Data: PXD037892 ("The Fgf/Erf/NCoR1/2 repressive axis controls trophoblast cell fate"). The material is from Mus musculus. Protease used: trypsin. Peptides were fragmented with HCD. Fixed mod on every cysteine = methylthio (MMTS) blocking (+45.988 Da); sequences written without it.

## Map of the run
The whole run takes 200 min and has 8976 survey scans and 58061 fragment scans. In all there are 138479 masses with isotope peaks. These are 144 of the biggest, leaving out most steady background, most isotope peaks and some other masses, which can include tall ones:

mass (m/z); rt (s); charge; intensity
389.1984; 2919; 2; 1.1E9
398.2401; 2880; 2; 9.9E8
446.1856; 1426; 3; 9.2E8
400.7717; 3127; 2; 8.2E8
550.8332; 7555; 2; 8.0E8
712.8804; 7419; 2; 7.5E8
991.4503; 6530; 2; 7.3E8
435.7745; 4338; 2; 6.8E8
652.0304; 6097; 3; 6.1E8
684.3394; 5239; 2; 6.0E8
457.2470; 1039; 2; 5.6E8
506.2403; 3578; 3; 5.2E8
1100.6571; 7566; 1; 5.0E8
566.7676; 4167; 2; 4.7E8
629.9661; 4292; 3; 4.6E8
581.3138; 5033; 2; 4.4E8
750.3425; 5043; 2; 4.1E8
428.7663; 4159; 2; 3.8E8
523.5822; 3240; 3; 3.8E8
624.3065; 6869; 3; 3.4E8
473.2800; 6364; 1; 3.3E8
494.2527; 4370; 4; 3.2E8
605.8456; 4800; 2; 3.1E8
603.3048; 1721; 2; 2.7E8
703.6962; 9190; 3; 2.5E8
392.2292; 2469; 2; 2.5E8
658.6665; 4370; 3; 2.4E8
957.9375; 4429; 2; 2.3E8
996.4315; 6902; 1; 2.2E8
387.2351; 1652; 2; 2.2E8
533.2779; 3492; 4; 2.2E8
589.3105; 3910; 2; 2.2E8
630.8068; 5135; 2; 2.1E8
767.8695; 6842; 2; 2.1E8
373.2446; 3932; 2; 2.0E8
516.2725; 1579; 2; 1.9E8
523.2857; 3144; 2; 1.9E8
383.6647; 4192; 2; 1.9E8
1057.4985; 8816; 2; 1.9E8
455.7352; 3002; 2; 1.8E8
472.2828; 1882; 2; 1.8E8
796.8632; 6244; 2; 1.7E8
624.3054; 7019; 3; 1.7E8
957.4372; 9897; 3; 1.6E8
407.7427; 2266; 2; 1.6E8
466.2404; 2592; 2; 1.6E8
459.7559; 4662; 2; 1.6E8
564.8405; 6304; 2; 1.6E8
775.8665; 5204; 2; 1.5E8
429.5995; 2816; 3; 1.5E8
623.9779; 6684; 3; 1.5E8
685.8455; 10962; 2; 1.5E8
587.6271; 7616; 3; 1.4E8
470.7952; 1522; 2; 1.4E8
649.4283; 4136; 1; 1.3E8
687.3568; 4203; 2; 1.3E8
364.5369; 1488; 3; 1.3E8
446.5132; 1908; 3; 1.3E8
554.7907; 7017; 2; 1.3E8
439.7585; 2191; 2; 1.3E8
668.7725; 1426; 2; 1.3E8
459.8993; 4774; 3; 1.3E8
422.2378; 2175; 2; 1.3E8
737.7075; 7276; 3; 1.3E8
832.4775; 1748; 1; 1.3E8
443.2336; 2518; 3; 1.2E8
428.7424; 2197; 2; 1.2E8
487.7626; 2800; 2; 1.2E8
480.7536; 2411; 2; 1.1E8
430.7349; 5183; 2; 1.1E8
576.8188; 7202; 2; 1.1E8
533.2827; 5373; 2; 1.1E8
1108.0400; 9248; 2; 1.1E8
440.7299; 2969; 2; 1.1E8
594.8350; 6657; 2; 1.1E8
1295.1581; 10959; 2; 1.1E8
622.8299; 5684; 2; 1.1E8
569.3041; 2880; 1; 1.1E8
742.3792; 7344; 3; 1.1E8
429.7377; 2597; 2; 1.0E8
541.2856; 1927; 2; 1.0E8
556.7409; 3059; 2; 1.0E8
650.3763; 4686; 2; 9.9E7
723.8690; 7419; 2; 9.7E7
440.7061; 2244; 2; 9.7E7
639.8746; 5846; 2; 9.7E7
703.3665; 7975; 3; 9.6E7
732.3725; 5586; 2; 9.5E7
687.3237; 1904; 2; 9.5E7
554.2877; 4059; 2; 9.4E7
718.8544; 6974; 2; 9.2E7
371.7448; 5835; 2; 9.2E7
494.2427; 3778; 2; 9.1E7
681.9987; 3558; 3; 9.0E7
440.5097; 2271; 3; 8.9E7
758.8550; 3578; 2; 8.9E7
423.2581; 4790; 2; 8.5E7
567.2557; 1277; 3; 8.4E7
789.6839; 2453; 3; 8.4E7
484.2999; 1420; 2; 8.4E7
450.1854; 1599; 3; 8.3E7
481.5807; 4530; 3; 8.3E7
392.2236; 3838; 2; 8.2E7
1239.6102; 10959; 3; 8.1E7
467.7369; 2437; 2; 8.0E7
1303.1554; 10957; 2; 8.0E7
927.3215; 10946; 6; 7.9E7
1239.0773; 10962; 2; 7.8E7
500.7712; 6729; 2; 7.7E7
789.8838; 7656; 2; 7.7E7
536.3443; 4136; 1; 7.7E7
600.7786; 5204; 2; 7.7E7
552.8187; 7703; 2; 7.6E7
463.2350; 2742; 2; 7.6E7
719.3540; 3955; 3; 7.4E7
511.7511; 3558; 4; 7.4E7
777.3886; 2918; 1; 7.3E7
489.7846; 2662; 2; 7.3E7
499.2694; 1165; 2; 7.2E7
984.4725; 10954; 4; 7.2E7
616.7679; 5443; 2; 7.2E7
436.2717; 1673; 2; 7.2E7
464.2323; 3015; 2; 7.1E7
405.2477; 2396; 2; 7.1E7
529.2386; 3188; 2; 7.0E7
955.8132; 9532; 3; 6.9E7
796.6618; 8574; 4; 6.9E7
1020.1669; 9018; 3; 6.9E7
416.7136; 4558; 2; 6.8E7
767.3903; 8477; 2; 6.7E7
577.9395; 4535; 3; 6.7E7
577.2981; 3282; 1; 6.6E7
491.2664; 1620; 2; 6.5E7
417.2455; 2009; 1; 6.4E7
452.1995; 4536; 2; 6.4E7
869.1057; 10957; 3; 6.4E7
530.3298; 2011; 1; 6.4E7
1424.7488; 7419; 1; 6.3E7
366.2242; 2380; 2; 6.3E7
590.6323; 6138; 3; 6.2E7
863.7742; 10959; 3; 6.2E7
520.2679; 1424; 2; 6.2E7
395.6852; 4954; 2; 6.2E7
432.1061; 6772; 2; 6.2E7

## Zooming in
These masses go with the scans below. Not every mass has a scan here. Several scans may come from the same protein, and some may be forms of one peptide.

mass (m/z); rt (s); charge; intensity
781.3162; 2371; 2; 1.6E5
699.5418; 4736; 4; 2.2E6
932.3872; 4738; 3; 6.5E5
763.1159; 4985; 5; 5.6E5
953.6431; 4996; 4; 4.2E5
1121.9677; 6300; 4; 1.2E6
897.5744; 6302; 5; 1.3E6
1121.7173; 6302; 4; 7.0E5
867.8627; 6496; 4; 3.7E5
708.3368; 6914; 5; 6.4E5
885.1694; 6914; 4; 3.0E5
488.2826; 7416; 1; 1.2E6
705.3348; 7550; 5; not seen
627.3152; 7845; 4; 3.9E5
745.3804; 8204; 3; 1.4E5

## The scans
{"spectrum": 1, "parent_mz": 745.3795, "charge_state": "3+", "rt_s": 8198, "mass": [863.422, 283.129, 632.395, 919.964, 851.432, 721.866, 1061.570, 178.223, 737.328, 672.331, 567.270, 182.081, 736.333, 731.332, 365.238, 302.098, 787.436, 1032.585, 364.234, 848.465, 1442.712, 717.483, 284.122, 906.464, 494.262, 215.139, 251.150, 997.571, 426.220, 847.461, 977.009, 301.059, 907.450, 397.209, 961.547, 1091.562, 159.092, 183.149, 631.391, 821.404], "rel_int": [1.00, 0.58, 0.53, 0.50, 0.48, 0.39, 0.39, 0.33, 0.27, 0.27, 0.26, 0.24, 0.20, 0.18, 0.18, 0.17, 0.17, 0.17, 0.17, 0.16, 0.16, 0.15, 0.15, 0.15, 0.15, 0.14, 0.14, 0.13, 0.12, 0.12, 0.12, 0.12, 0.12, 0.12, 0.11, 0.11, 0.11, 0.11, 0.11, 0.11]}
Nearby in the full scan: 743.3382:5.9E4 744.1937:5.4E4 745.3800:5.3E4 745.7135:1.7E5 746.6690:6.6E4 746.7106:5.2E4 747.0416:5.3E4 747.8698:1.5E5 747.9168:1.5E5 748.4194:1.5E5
Identified fragments: 182.081: y1 +Y; 283.129: y2 +T; 567.270: b5; 1091.562: b10; 672.331: b12++ +HD; 1442.712: b13 +V; 721.866: b13++; 863.422: b16++ +PAD; 919.964: b17++ +L; 284.122: int PAD; 397.209: int PADL
Leading candidate: MLNHAPSVQIHDVPADLLTY (fairly confident, 90%)

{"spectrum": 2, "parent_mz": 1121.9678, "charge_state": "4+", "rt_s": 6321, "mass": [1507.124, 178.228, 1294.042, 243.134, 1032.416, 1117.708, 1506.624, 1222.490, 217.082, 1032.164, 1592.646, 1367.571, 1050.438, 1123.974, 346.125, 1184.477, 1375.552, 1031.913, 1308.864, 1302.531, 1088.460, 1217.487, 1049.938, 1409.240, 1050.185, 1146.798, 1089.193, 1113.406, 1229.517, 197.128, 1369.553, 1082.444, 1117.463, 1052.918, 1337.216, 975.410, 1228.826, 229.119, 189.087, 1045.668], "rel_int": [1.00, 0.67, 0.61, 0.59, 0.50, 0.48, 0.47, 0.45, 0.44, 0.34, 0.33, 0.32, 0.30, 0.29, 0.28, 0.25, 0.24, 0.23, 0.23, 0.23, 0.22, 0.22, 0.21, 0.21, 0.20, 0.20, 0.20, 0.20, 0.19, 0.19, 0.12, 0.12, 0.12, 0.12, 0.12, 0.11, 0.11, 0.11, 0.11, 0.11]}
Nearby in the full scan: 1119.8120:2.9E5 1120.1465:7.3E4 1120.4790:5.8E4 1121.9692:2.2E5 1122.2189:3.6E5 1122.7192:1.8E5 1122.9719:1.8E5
Identified fragments: 217.082: b2 +TD; 346.125: b3 +E; 975.410: b17++; 1088.460: b19++ +PE; 1123.974: b20++ +A; 1229.517: b22++ +PN; 1294.042: b23++ +E; 1367.571: b24++ +F; 1506.624: b26++ +YD; 1592.646: b28++ +GD; 1222.490: b32+++; 1337.216: b35+++ +KES; 1375.552: b36+++ +D; 243.134: y2-H2O; 189.087: a2; 1117.463: precursor-NH3++++; 229.119: int VE; 1117.708: precursor-NH3++++ M+1; 1507.124: b26++ M+1
Leading candidate: TDEADAEERGPEENYSRPEAPNEFYDGDHDNDKESDVEI isolated at M+1 (fairly confident, 85%) or none of these (doubtful, 15%)

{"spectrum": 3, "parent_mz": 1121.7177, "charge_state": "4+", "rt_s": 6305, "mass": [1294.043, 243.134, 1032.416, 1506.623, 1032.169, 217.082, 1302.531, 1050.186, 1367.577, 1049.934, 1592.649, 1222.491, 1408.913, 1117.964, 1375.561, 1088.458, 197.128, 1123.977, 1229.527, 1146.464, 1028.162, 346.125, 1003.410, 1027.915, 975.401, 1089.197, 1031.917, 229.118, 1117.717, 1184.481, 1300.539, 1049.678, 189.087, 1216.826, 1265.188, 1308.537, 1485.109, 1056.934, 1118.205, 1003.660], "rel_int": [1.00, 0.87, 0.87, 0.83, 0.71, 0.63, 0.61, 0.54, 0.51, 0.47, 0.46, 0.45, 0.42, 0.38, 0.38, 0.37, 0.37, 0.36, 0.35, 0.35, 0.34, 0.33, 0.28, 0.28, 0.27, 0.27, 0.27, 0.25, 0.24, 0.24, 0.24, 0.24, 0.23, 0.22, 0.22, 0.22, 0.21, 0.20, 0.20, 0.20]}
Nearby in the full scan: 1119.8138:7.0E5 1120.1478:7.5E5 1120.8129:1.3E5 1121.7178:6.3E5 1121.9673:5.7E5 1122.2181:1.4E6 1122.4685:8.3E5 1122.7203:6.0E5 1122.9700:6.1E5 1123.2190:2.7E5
Identified fragments: 217.082: b2 +TD; 346.125: b3 +E; 1300.539: b12; 975.401: b17++; 1088.458: b19++ +PE; 1123.977: b20++ +A; 1229.527: b22++ +PN; 1294.043: b23++ +E; 1367.577: b24++ +F; 1506.623: b26++ +YD; 1592.649: b28++ +GD; 1222.491: b32+++; 1265.188: b33+++ +K; 1375.561: b36+++ +ESD; 243.134: y2-H2O; 189.087: a2; 229.118: int VE
Leading candidate: TDEADAEERGPEENYSRPEAPNEFYDGDHDNDKESDVEI (fairly confident, 90%)

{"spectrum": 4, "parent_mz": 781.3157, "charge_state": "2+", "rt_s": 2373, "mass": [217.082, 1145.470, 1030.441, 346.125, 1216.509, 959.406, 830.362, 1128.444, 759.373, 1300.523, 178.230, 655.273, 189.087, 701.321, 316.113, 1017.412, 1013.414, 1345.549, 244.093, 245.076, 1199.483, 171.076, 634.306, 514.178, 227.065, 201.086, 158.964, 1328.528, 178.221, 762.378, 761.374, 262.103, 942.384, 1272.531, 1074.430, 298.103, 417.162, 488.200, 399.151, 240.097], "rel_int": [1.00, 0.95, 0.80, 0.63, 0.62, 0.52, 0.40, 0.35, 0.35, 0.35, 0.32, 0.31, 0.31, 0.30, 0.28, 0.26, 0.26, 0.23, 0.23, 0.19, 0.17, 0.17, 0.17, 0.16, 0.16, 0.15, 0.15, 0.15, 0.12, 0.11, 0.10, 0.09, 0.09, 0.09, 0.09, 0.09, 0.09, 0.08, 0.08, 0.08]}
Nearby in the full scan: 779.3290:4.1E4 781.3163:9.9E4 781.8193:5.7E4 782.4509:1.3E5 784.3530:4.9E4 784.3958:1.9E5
Compared with scan 3, this peptide measures about 2922.22 Da lighter. Shared peaks include scan 3's b2, b3 and b12.
Identified fragments: 262.103: y2 +EN; 488.200: y4 +PE; 701.321: y6 +RG; 830.362: y7 +E; 959.406: y8 +E; 1030.441: y9 +A; 1145.470: y10 +D; 1216.509: y11 +A; 1345.549: y12 +E; 217.082: b2 +TD; 346.125: b3 +E; 417.162: b4 +A; 1017.412: b9; 1074.430: b10 +G; 1300.523: b12 +PE; 244.093: y2-H2O; 245.076: y2-NH3; 942.384: y8-NH3; 1013.414: y9-NH3; 1128.444: y10-NH3; 1199.483: y11-NH3; 1328.528: y12-NH3; 399.151: b4-H2O; 514.178: b5-H2O; 189.087: a2; 1272.531: a12; 201.086: int EA; 298.103: int DEA-H2O; 316.113: int DEA
Leading candidate: TDEADAEERGPEEN (confident, 99%)

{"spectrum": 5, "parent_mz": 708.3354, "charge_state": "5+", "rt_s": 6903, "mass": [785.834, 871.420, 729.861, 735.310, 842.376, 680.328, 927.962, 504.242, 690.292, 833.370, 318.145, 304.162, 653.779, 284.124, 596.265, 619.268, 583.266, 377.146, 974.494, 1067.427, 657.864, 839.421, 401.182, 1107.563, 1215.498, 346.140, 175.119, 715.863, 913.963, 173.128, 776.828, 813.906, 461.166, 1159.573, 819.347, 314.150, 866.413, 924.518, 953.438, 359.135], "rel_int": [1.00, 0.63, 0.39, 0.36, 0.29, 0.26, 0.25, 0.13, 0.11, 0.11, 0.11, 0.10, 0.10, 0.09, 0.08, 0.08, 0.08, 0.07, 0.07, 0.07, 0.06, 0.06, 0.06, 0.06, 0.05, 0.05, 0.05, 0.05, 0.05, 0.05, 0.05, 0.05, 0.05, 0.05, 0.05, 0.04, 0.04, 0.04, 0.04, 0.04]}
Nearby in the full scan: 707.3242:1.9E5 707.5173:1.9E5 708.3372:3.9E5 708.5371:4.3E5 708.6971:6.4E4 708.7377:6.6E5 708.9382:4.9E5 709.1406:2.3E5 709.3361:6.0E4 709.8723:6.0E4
Identified fragments: 175.119: y1 +R; 304.162: y2 +E; 504.242: y4 +AE; 619.268: y5 +D; 819.347: y7 +EA; 596.265: y10++ +RTD; 653.779: y11++ +D; 735.310: y12++ +Y; 785.834: y13++ +T; 842.376: y14++ +L; 583.266: b5; 866.413: b8 +PSV; 1107.563: b10 +QI; 729.861: b13++ +HDV; 813.906: b15++ +PA; 871.420: b16++ +D; 927.962: b17++ +L; 776.828: y13-H2O++; 833.370: y14-H2O++; 284.124: int PAD
Leading candidate: M[Oxidation]LNHAPSVQIHDVPADLLTYDRTDEADAEER (confident, 98%)

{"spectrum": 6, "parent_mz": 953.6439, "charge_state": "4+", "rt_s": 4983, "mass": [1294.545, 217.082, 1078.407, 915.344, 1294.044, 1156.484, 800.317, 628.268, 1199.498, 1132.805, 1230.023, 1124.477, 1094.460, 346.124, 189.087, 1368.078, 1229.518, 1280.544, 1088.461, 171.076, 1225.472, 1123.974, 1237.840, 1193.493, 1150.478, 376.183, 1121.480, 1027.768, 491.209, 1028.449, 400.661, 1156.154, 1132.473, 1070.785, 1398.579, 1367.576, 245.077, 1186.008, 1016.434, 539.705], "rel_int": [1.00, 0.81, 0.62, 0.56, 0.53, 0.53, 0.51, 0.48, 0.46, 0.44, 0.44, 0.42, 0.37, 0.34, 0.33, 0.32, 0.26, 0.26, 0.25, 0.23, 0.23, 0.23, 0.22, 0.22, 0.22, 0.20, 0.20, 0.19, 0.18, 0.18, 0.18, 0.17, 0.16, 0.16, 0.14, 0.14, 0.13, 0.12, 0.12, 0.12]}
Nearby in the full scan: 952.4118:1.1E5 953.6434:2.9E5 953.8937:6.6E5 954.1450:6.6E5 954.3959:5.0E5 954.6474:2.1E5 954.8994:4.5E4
Compared with scan 3, the neutral mass is about 672.30 Da lighter. The peaks in common include that scan's b2, b3, b19++, b20++, b22++, b23++ and b24++.
Identified fragments: 376.183: y3 +NDK; 491.209: y4 +D; 628.268: y5 +H; 800.317: y7 +GD; 400.661: y7++; 915.344: y8 +D; 1078.407: y9 +Y; 539.705: y9++; 1225.472: y10 +F; 1132.473: y29+++; 1156.154: y30+++ +A; 217.082: b2 +TD; 346.124: b3 +E; 1088.461: b19++; 1123.974: b20++ +A; 1229.518: b22++ +PN; 1294.044: b23++ +E; 1367.576: b24++ +F; 189.087: a2; 245.077: int DE; 1124.477: b20++ M+1; 1132.805: y29+++ M+1; 1156.484: y30+++ M+1; 1230.023: b22++ M+1; 1294.545: b23++ M+1; 1368.078: b24++ M+1
Leading candidate: TDEADAEERGPEENYSRPEAPNEFYDGDHDNDK (fairly confident, 90%)

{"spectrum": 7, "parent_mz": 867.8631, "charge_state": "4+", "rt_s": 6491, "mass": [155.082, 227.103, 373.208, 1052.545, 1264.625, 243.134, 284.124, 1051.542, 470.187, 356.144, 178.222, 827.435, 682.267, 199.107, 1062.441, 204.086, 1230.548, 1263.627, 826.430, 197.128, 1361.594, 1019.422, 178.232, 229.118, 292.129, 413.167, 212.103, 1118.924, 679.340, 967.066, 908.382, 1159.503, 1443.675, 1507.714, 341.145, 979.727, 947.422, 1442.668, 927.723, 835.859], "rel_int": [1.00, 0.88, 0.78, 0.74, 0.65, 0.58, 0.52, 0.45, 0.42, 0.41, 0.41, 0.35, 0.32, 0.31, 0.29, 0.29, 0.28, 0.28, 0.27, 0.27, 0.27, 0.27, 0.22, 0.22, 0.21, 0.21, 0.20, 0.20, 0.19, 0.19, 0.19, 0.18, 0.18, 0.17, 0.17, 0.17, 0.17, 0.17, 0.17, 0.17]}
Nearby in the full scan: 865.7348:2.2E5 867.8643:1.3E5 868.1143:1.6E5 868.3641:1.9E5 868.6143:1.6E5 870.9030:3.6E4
Identified fragments: 1019.422: y26+++; 1062.441: y27+++ +E; 155.082: b2 +GP; 284.124: b3 +E; 413.167: b4 +E; 1159.503: b10; 1230.548: b11 +A; 243.134: y2-H2O; 356.144: int PEE; 470.187: int PEEN
Leading candidate: GPEENYSRPEAPN[Deamidated]EFYDGDHDNDKESDVEI (doubtful, 25%) or GPEENYSRPEAPNEFYDGDHDN[Deamidated]DKESDVEI (doubtful, 25%) or none of these (tentative, 50%)
The fragments leave the site open.

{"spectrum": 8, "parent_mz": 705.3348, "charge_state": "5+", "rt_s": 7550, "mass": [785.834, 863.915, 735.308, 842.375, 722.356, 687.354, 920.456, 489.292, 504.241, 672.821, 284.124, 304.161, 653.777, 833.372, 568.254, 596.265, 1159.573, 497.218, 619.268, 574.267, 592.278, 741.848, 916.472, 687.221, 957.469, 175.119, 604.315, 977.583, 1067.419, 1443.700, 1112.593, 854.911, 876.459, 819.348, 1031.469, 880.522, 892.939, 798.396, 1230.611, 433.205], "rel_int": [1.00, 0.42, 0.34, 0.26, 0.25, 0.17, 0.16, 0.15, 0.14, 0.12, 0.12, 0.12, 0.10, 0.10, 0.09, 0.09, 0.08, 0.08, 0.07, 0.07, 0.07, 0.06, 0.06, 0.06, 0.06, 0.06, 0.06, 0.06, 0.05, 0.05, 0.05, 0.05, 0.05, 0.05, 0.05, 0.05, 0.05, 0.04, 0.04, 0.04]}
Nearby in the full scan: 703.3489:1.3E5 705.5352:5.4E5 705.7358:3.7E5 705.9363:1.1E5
Relative to scan 5, the neutral mass is about 15.00 Da lighter. The peaks in common include that scan's y4, y5, y7, y10++, y11++, y12++, y13++ and y14++. Moved by the same mass, divided by the ion's charge: scan 5's b5 to 568.254, b13++ to 722.356, b16++ to 863.915, b17++ to 920.456.
Identified fragments: 175.119: y1 +R; 304.161: y2 +E; 433.205: y3 +E; 504.241: y4 +A; 619.268: y5 +D; 819.348: y7 +EA; 596.265: y10++ +RTD; 653.777: y11++ +D; 735.308: y12++ +Y; 785.834: y13++ +T; 842.375: y14++ +L; 497.218: b4; 568.254: b5 +A; 672.821: b12++; 1443.700: b13 +V; 722.356: b13++; 863.915: b16++ +PAD; 920.456: b17++ +L; 833.372: y14-H2O++; 1031.469: y18-H2O++; 854.911: b16-H2O++; 284.124: int PAD
Leading candidate: MLN[Deamidated]HAPSVQIHDVPADLLTYDRTDEADAEER (fairly confident, 90%)

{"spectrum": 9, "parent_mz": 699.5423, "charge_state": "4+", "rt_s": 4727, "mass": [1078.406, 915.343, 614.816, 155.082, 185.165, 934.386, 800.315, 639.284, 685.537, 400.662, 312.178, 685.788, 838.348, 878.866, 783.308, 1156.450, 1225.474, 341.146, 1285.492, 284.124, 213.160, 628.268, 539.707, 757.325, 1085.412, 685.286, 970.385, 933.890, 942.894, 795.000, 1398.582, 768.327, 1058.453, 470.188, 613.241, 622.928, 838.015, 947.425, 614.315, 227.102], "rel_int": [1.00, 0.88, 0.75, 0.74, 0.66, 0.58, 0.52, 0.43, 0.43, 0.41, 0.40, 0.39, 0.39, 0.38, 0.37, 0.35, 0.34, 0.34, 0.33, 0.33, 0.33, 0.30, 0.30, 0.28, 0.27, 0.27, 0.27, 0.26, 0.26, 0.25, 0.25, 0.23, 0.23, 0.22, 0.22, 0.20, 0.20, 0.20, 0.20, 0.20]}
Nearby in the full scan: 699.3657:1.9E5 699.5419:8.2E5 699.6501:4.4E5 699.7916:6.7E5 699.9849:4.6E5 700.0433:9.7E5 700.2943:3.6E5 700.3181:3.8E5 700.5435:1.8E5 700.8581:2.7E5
Relative to scan 6, the neutral mass is about 1016.41 Da lighter. The peaks in common include that scan's y5, y7, y7++, y8, y9, y9++ and y10.
Identified fragments: 628.268: y5; 800.315: y7 +GD; 400.662: y7++; 915.343: y8 +D; 1078.406: y9 +Y; 539.707: y9++; 1225.474: y10 +F; 613.241: y10++; 783.308: y13++ +PNE; 795.000: y20+++; 838.015: y21+++ +E; 685.286: y23++++ +PE; 155.082: b2 +GP; 284.124: b3 +E; 341.146: int PNE; 470.188: int PEEN; 685.537: y23++++ M+1; 685.788: y23++++ M+2; 838.348: y21+++ M+1
Leading candidate: GPEENYSRPEAPNEFYDGDHDNDK (fairly confident, 90%)
Likely also present: IVQGSDVLEADSDEPDDHR, 3+, precursor 699.65. Ions: 213.160: b2; 312.178: y2; 639.284: y5; 768.327: y6; 970.385: y8; 1085.412: y9; 1156.450: y10; 1285.492: y11; 1398.582: y12

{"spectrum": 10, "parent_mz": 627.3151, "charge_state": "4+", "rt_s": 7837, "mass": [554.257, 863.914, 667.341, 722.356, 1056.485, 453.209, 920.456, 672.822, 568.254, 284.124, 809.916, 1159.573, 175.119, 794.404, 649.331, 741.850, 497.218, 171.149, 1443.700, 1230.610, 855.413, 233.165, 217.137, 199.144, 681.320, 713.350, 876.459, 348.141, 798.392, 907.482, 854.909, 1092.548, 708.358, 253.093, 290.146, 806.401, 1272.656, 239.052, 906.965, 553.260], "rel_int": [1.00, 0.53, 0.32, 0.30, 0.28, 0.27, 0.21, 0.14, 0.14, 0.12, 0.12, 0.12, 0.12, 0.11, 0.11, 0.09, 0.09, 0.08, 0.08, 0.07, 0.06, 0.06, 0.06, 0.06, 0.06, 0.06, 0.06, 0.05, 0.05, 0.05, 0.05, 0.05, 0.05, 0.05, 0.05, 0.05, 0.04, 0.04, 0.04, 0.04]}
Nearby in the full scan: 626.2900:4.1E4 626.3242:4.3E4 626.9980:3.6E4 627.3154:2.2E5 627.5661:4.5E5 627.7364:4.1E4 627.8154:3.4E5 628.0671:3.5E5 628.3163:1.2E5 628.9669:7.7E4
Against scan 8, the neutral mass is about 1016.41 Da lighter. Shared peaks include that scan's b4, b5, b12++, b13, b13++, b16++, b17++ and y1.
Identified fragments: 175.119: y1 +R; 290.146: y2 +D; 453.209: y3 +Y; 554.257: y4 +T; 667.341: y5 +L; 497.218: b4; 568.254: b5 +A; 1092.548: b10; 672.822: b12++ +HD; 1443.700: b13 +V; 722.356: b13++; 806.401: b15++ +PA; 863.914: b16++ +D; 920.456: b17++ +L; 649.331: y5-H2O; 713.350: b13-H2O++; 854.909: b16-H2O++; 217.137: a2; 253.093: int N[Deamidated]H; 284.124: int PAD; 855.413: b16-H2O++ M+1
Leading candidate: MLN[Deamidated]HAPSVQIHDVPADLLTYDR (fairly confident, 95%)

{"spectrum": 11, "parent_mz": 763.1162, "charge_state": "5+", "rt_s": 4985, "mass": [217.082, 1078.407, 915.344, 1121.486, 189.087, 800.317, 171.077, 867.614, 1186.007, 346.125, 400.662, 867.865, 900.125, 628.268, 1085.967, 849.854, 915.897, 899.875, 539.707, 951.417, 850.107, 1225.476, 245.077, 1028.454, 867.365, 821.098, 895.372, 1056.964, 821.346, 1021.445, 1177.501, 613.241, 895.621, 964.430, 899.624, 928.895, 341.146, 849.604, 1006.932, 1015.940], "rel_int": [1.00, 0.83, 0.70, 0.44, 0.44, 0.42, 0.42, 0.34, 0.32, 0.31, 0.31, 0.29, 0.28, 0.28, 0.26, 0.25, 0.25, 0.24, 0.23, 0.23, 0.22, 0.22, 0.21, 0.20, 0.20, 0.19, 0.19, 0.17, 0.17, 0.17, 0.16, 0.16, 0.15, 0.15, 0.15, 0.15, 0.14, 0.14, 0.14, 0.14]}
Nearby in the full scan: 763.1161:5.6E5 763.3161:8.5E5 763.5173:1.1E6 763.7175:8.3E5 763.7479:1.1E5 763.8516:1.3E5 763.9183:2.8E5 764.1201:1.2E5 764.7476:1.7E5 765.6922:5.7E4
Same neutral mass as scan 6, in a different charge state and at about the same time. Shared peaks include scan 6's b3, y5, y7, y7++, y8, y9, y9++ and y10.
Identified fragments: 628.268: y5; 800.317: y7 +GD; 400.662: y7++; 915.344: y8 +D; 1078.407: y9 +Y; 539.707: y9++; 1225.476: y10 +F; 613.241: y10++; 217.082: b2 +TD; 346.125: b3 +E; 189.087: a2; 245.077: int DE; 341.146: int PNE
Leading candidate: TDEADAEERGPEENYSRPEAPNEFYDGDHDNDK (tentative, 60%) or none of these (tentative, 40%)

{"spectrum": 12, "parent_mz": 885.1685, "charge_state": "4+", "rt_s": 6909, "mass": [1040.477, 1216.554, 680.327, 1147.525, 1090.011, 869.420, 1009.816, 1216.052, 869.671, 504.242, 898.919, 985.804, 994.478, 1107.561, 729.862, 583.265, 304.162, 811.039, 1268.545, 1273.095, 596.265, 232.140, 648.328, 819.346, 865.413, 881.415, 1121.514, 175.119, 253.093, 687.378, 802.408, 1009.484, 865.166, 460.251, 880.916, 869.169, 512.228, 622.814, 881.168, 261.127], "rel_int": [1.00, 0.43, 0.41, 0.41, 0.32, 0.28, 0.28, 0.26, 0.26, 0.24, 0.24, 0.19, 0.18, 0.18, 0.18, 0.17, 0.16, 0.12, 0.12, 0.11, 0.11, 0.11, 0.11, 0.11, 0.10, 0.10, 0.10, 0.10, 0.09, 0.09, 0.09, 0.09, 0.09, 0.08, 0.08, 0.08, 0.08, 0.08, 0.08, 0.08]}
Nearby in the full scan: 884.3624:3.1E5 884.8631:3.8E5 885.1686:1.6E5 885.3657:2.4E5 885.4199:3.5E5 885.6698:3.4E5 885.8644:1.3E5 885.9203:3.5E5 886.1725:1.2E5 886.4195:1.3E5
Same neutral mass as scan 5, in a different charge state and at about the same time. The peaks in common include that scan's b5, b10, b13++, y1, y2, y4, y7 and y10++.
Identified fragments: 175.119: y1 +R; 304.162: y2 +E; 504.242: y4 +AE; 819.346: y7 +EAD; 596.265: y10++ +RTD; 898.919: y15++; 1040.477: y18++ +PAD; 1090.011: y19++ +V; 1147.525: y20++ +D; 1216.052: y21++ +H; 811.039: y21+++; 985.804: y26+++; 1009.484: y27+++ +A; 261.127: b2 +M[Oxidation]L; 512.228: b4 +NH; 583.265: b5 +A; 994.478: b9; 1107.561: b10 +I; 622.814: b11++ +H; 729.862: b13++ +DV; 869.169: precursor-CH4SO++++; 880.916: precursor-NH3++++; 253.093: int HD; 869.420: precursor-CH4SO++++ M+1; 869.671: precursor-CH4SO++++ M+2; 881.168: precursor-NH3++++ M+1; 881.415: precursor-NH3++++ M+2; 1009.816: y27+++ M+1; 1216.554: y21++ M+1
Leading candidate: M[Oxidation]LNHAPSVQIHDVPADLLTYDRTDEADAEER (confident, 99%)

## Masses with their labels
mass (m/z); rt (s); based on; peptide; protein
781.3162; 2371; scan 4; TDEADAEERGPEEN; Hdac3
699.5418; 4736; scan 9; GPEENYSRPEAPNEFYDGDHDNDK; Hdac3
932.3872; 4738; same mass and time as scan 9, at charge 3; GPEENYSRPEAPNEFYDGDHDNDK; Hdac3
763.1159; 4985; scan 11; TDEADAEERGPEENYSRPEAPNEFYDGDHDNDK (uncertain); Hdac3, if the peptide is right
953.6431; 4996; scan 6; TDEADAEERGPEENYSRPEAPNEFYDGDHDNDK; Hdac3
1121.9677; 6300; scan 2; TDEADAEERGPEENYSRPEAPNEFYDGDHDNDKESDVEI isolated at M+1; Hdac3
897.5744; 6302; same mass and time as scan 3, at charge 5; TDEADAEERGPEENYSRPEAPNEFYDGDHDNDKESDVEI; Hdac3
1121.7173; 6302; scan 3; TDEADAEERGPEENYSRPEAPNEFYDGDHDNDKESDVEI; Hdac3
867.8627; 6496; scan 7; GPEENYSRPEAPN[Deamidated]EFYDGDHDNDKESDVEI (only a guess); Hdac3, if the peptide is right
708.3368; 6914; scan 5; M[Oxidation]LNHAPSVQIHDVPADLLTYDRTDEADAEER; Hdac3
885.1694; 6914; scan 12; M[Oxidation]LNHAPSVQIHDVPADLLTYDRTDEADAEER; Hdac3
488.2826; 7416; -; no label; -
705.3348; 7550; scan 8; MLN[Deamidated]HAPSVQIHDVPADLLTYDRTDEADAEER; Hdac3
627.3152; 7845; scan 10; MLN[Deamidated]HAPSVQIHDVPADLLTYDR; Hdac3
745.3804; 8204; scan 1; MLNHAPSVQIHDVPADLLTY; Hdac3

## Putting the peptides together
- Scans 1, 2, 3, 4, 5, 6, 8, 9, 10 and 12: 7 peptides of Histone deacetylase 3 (Hdac3, O88895). These scans cover residues 368-428 of its 428 residues. Scans 7 and 11 may belong here too.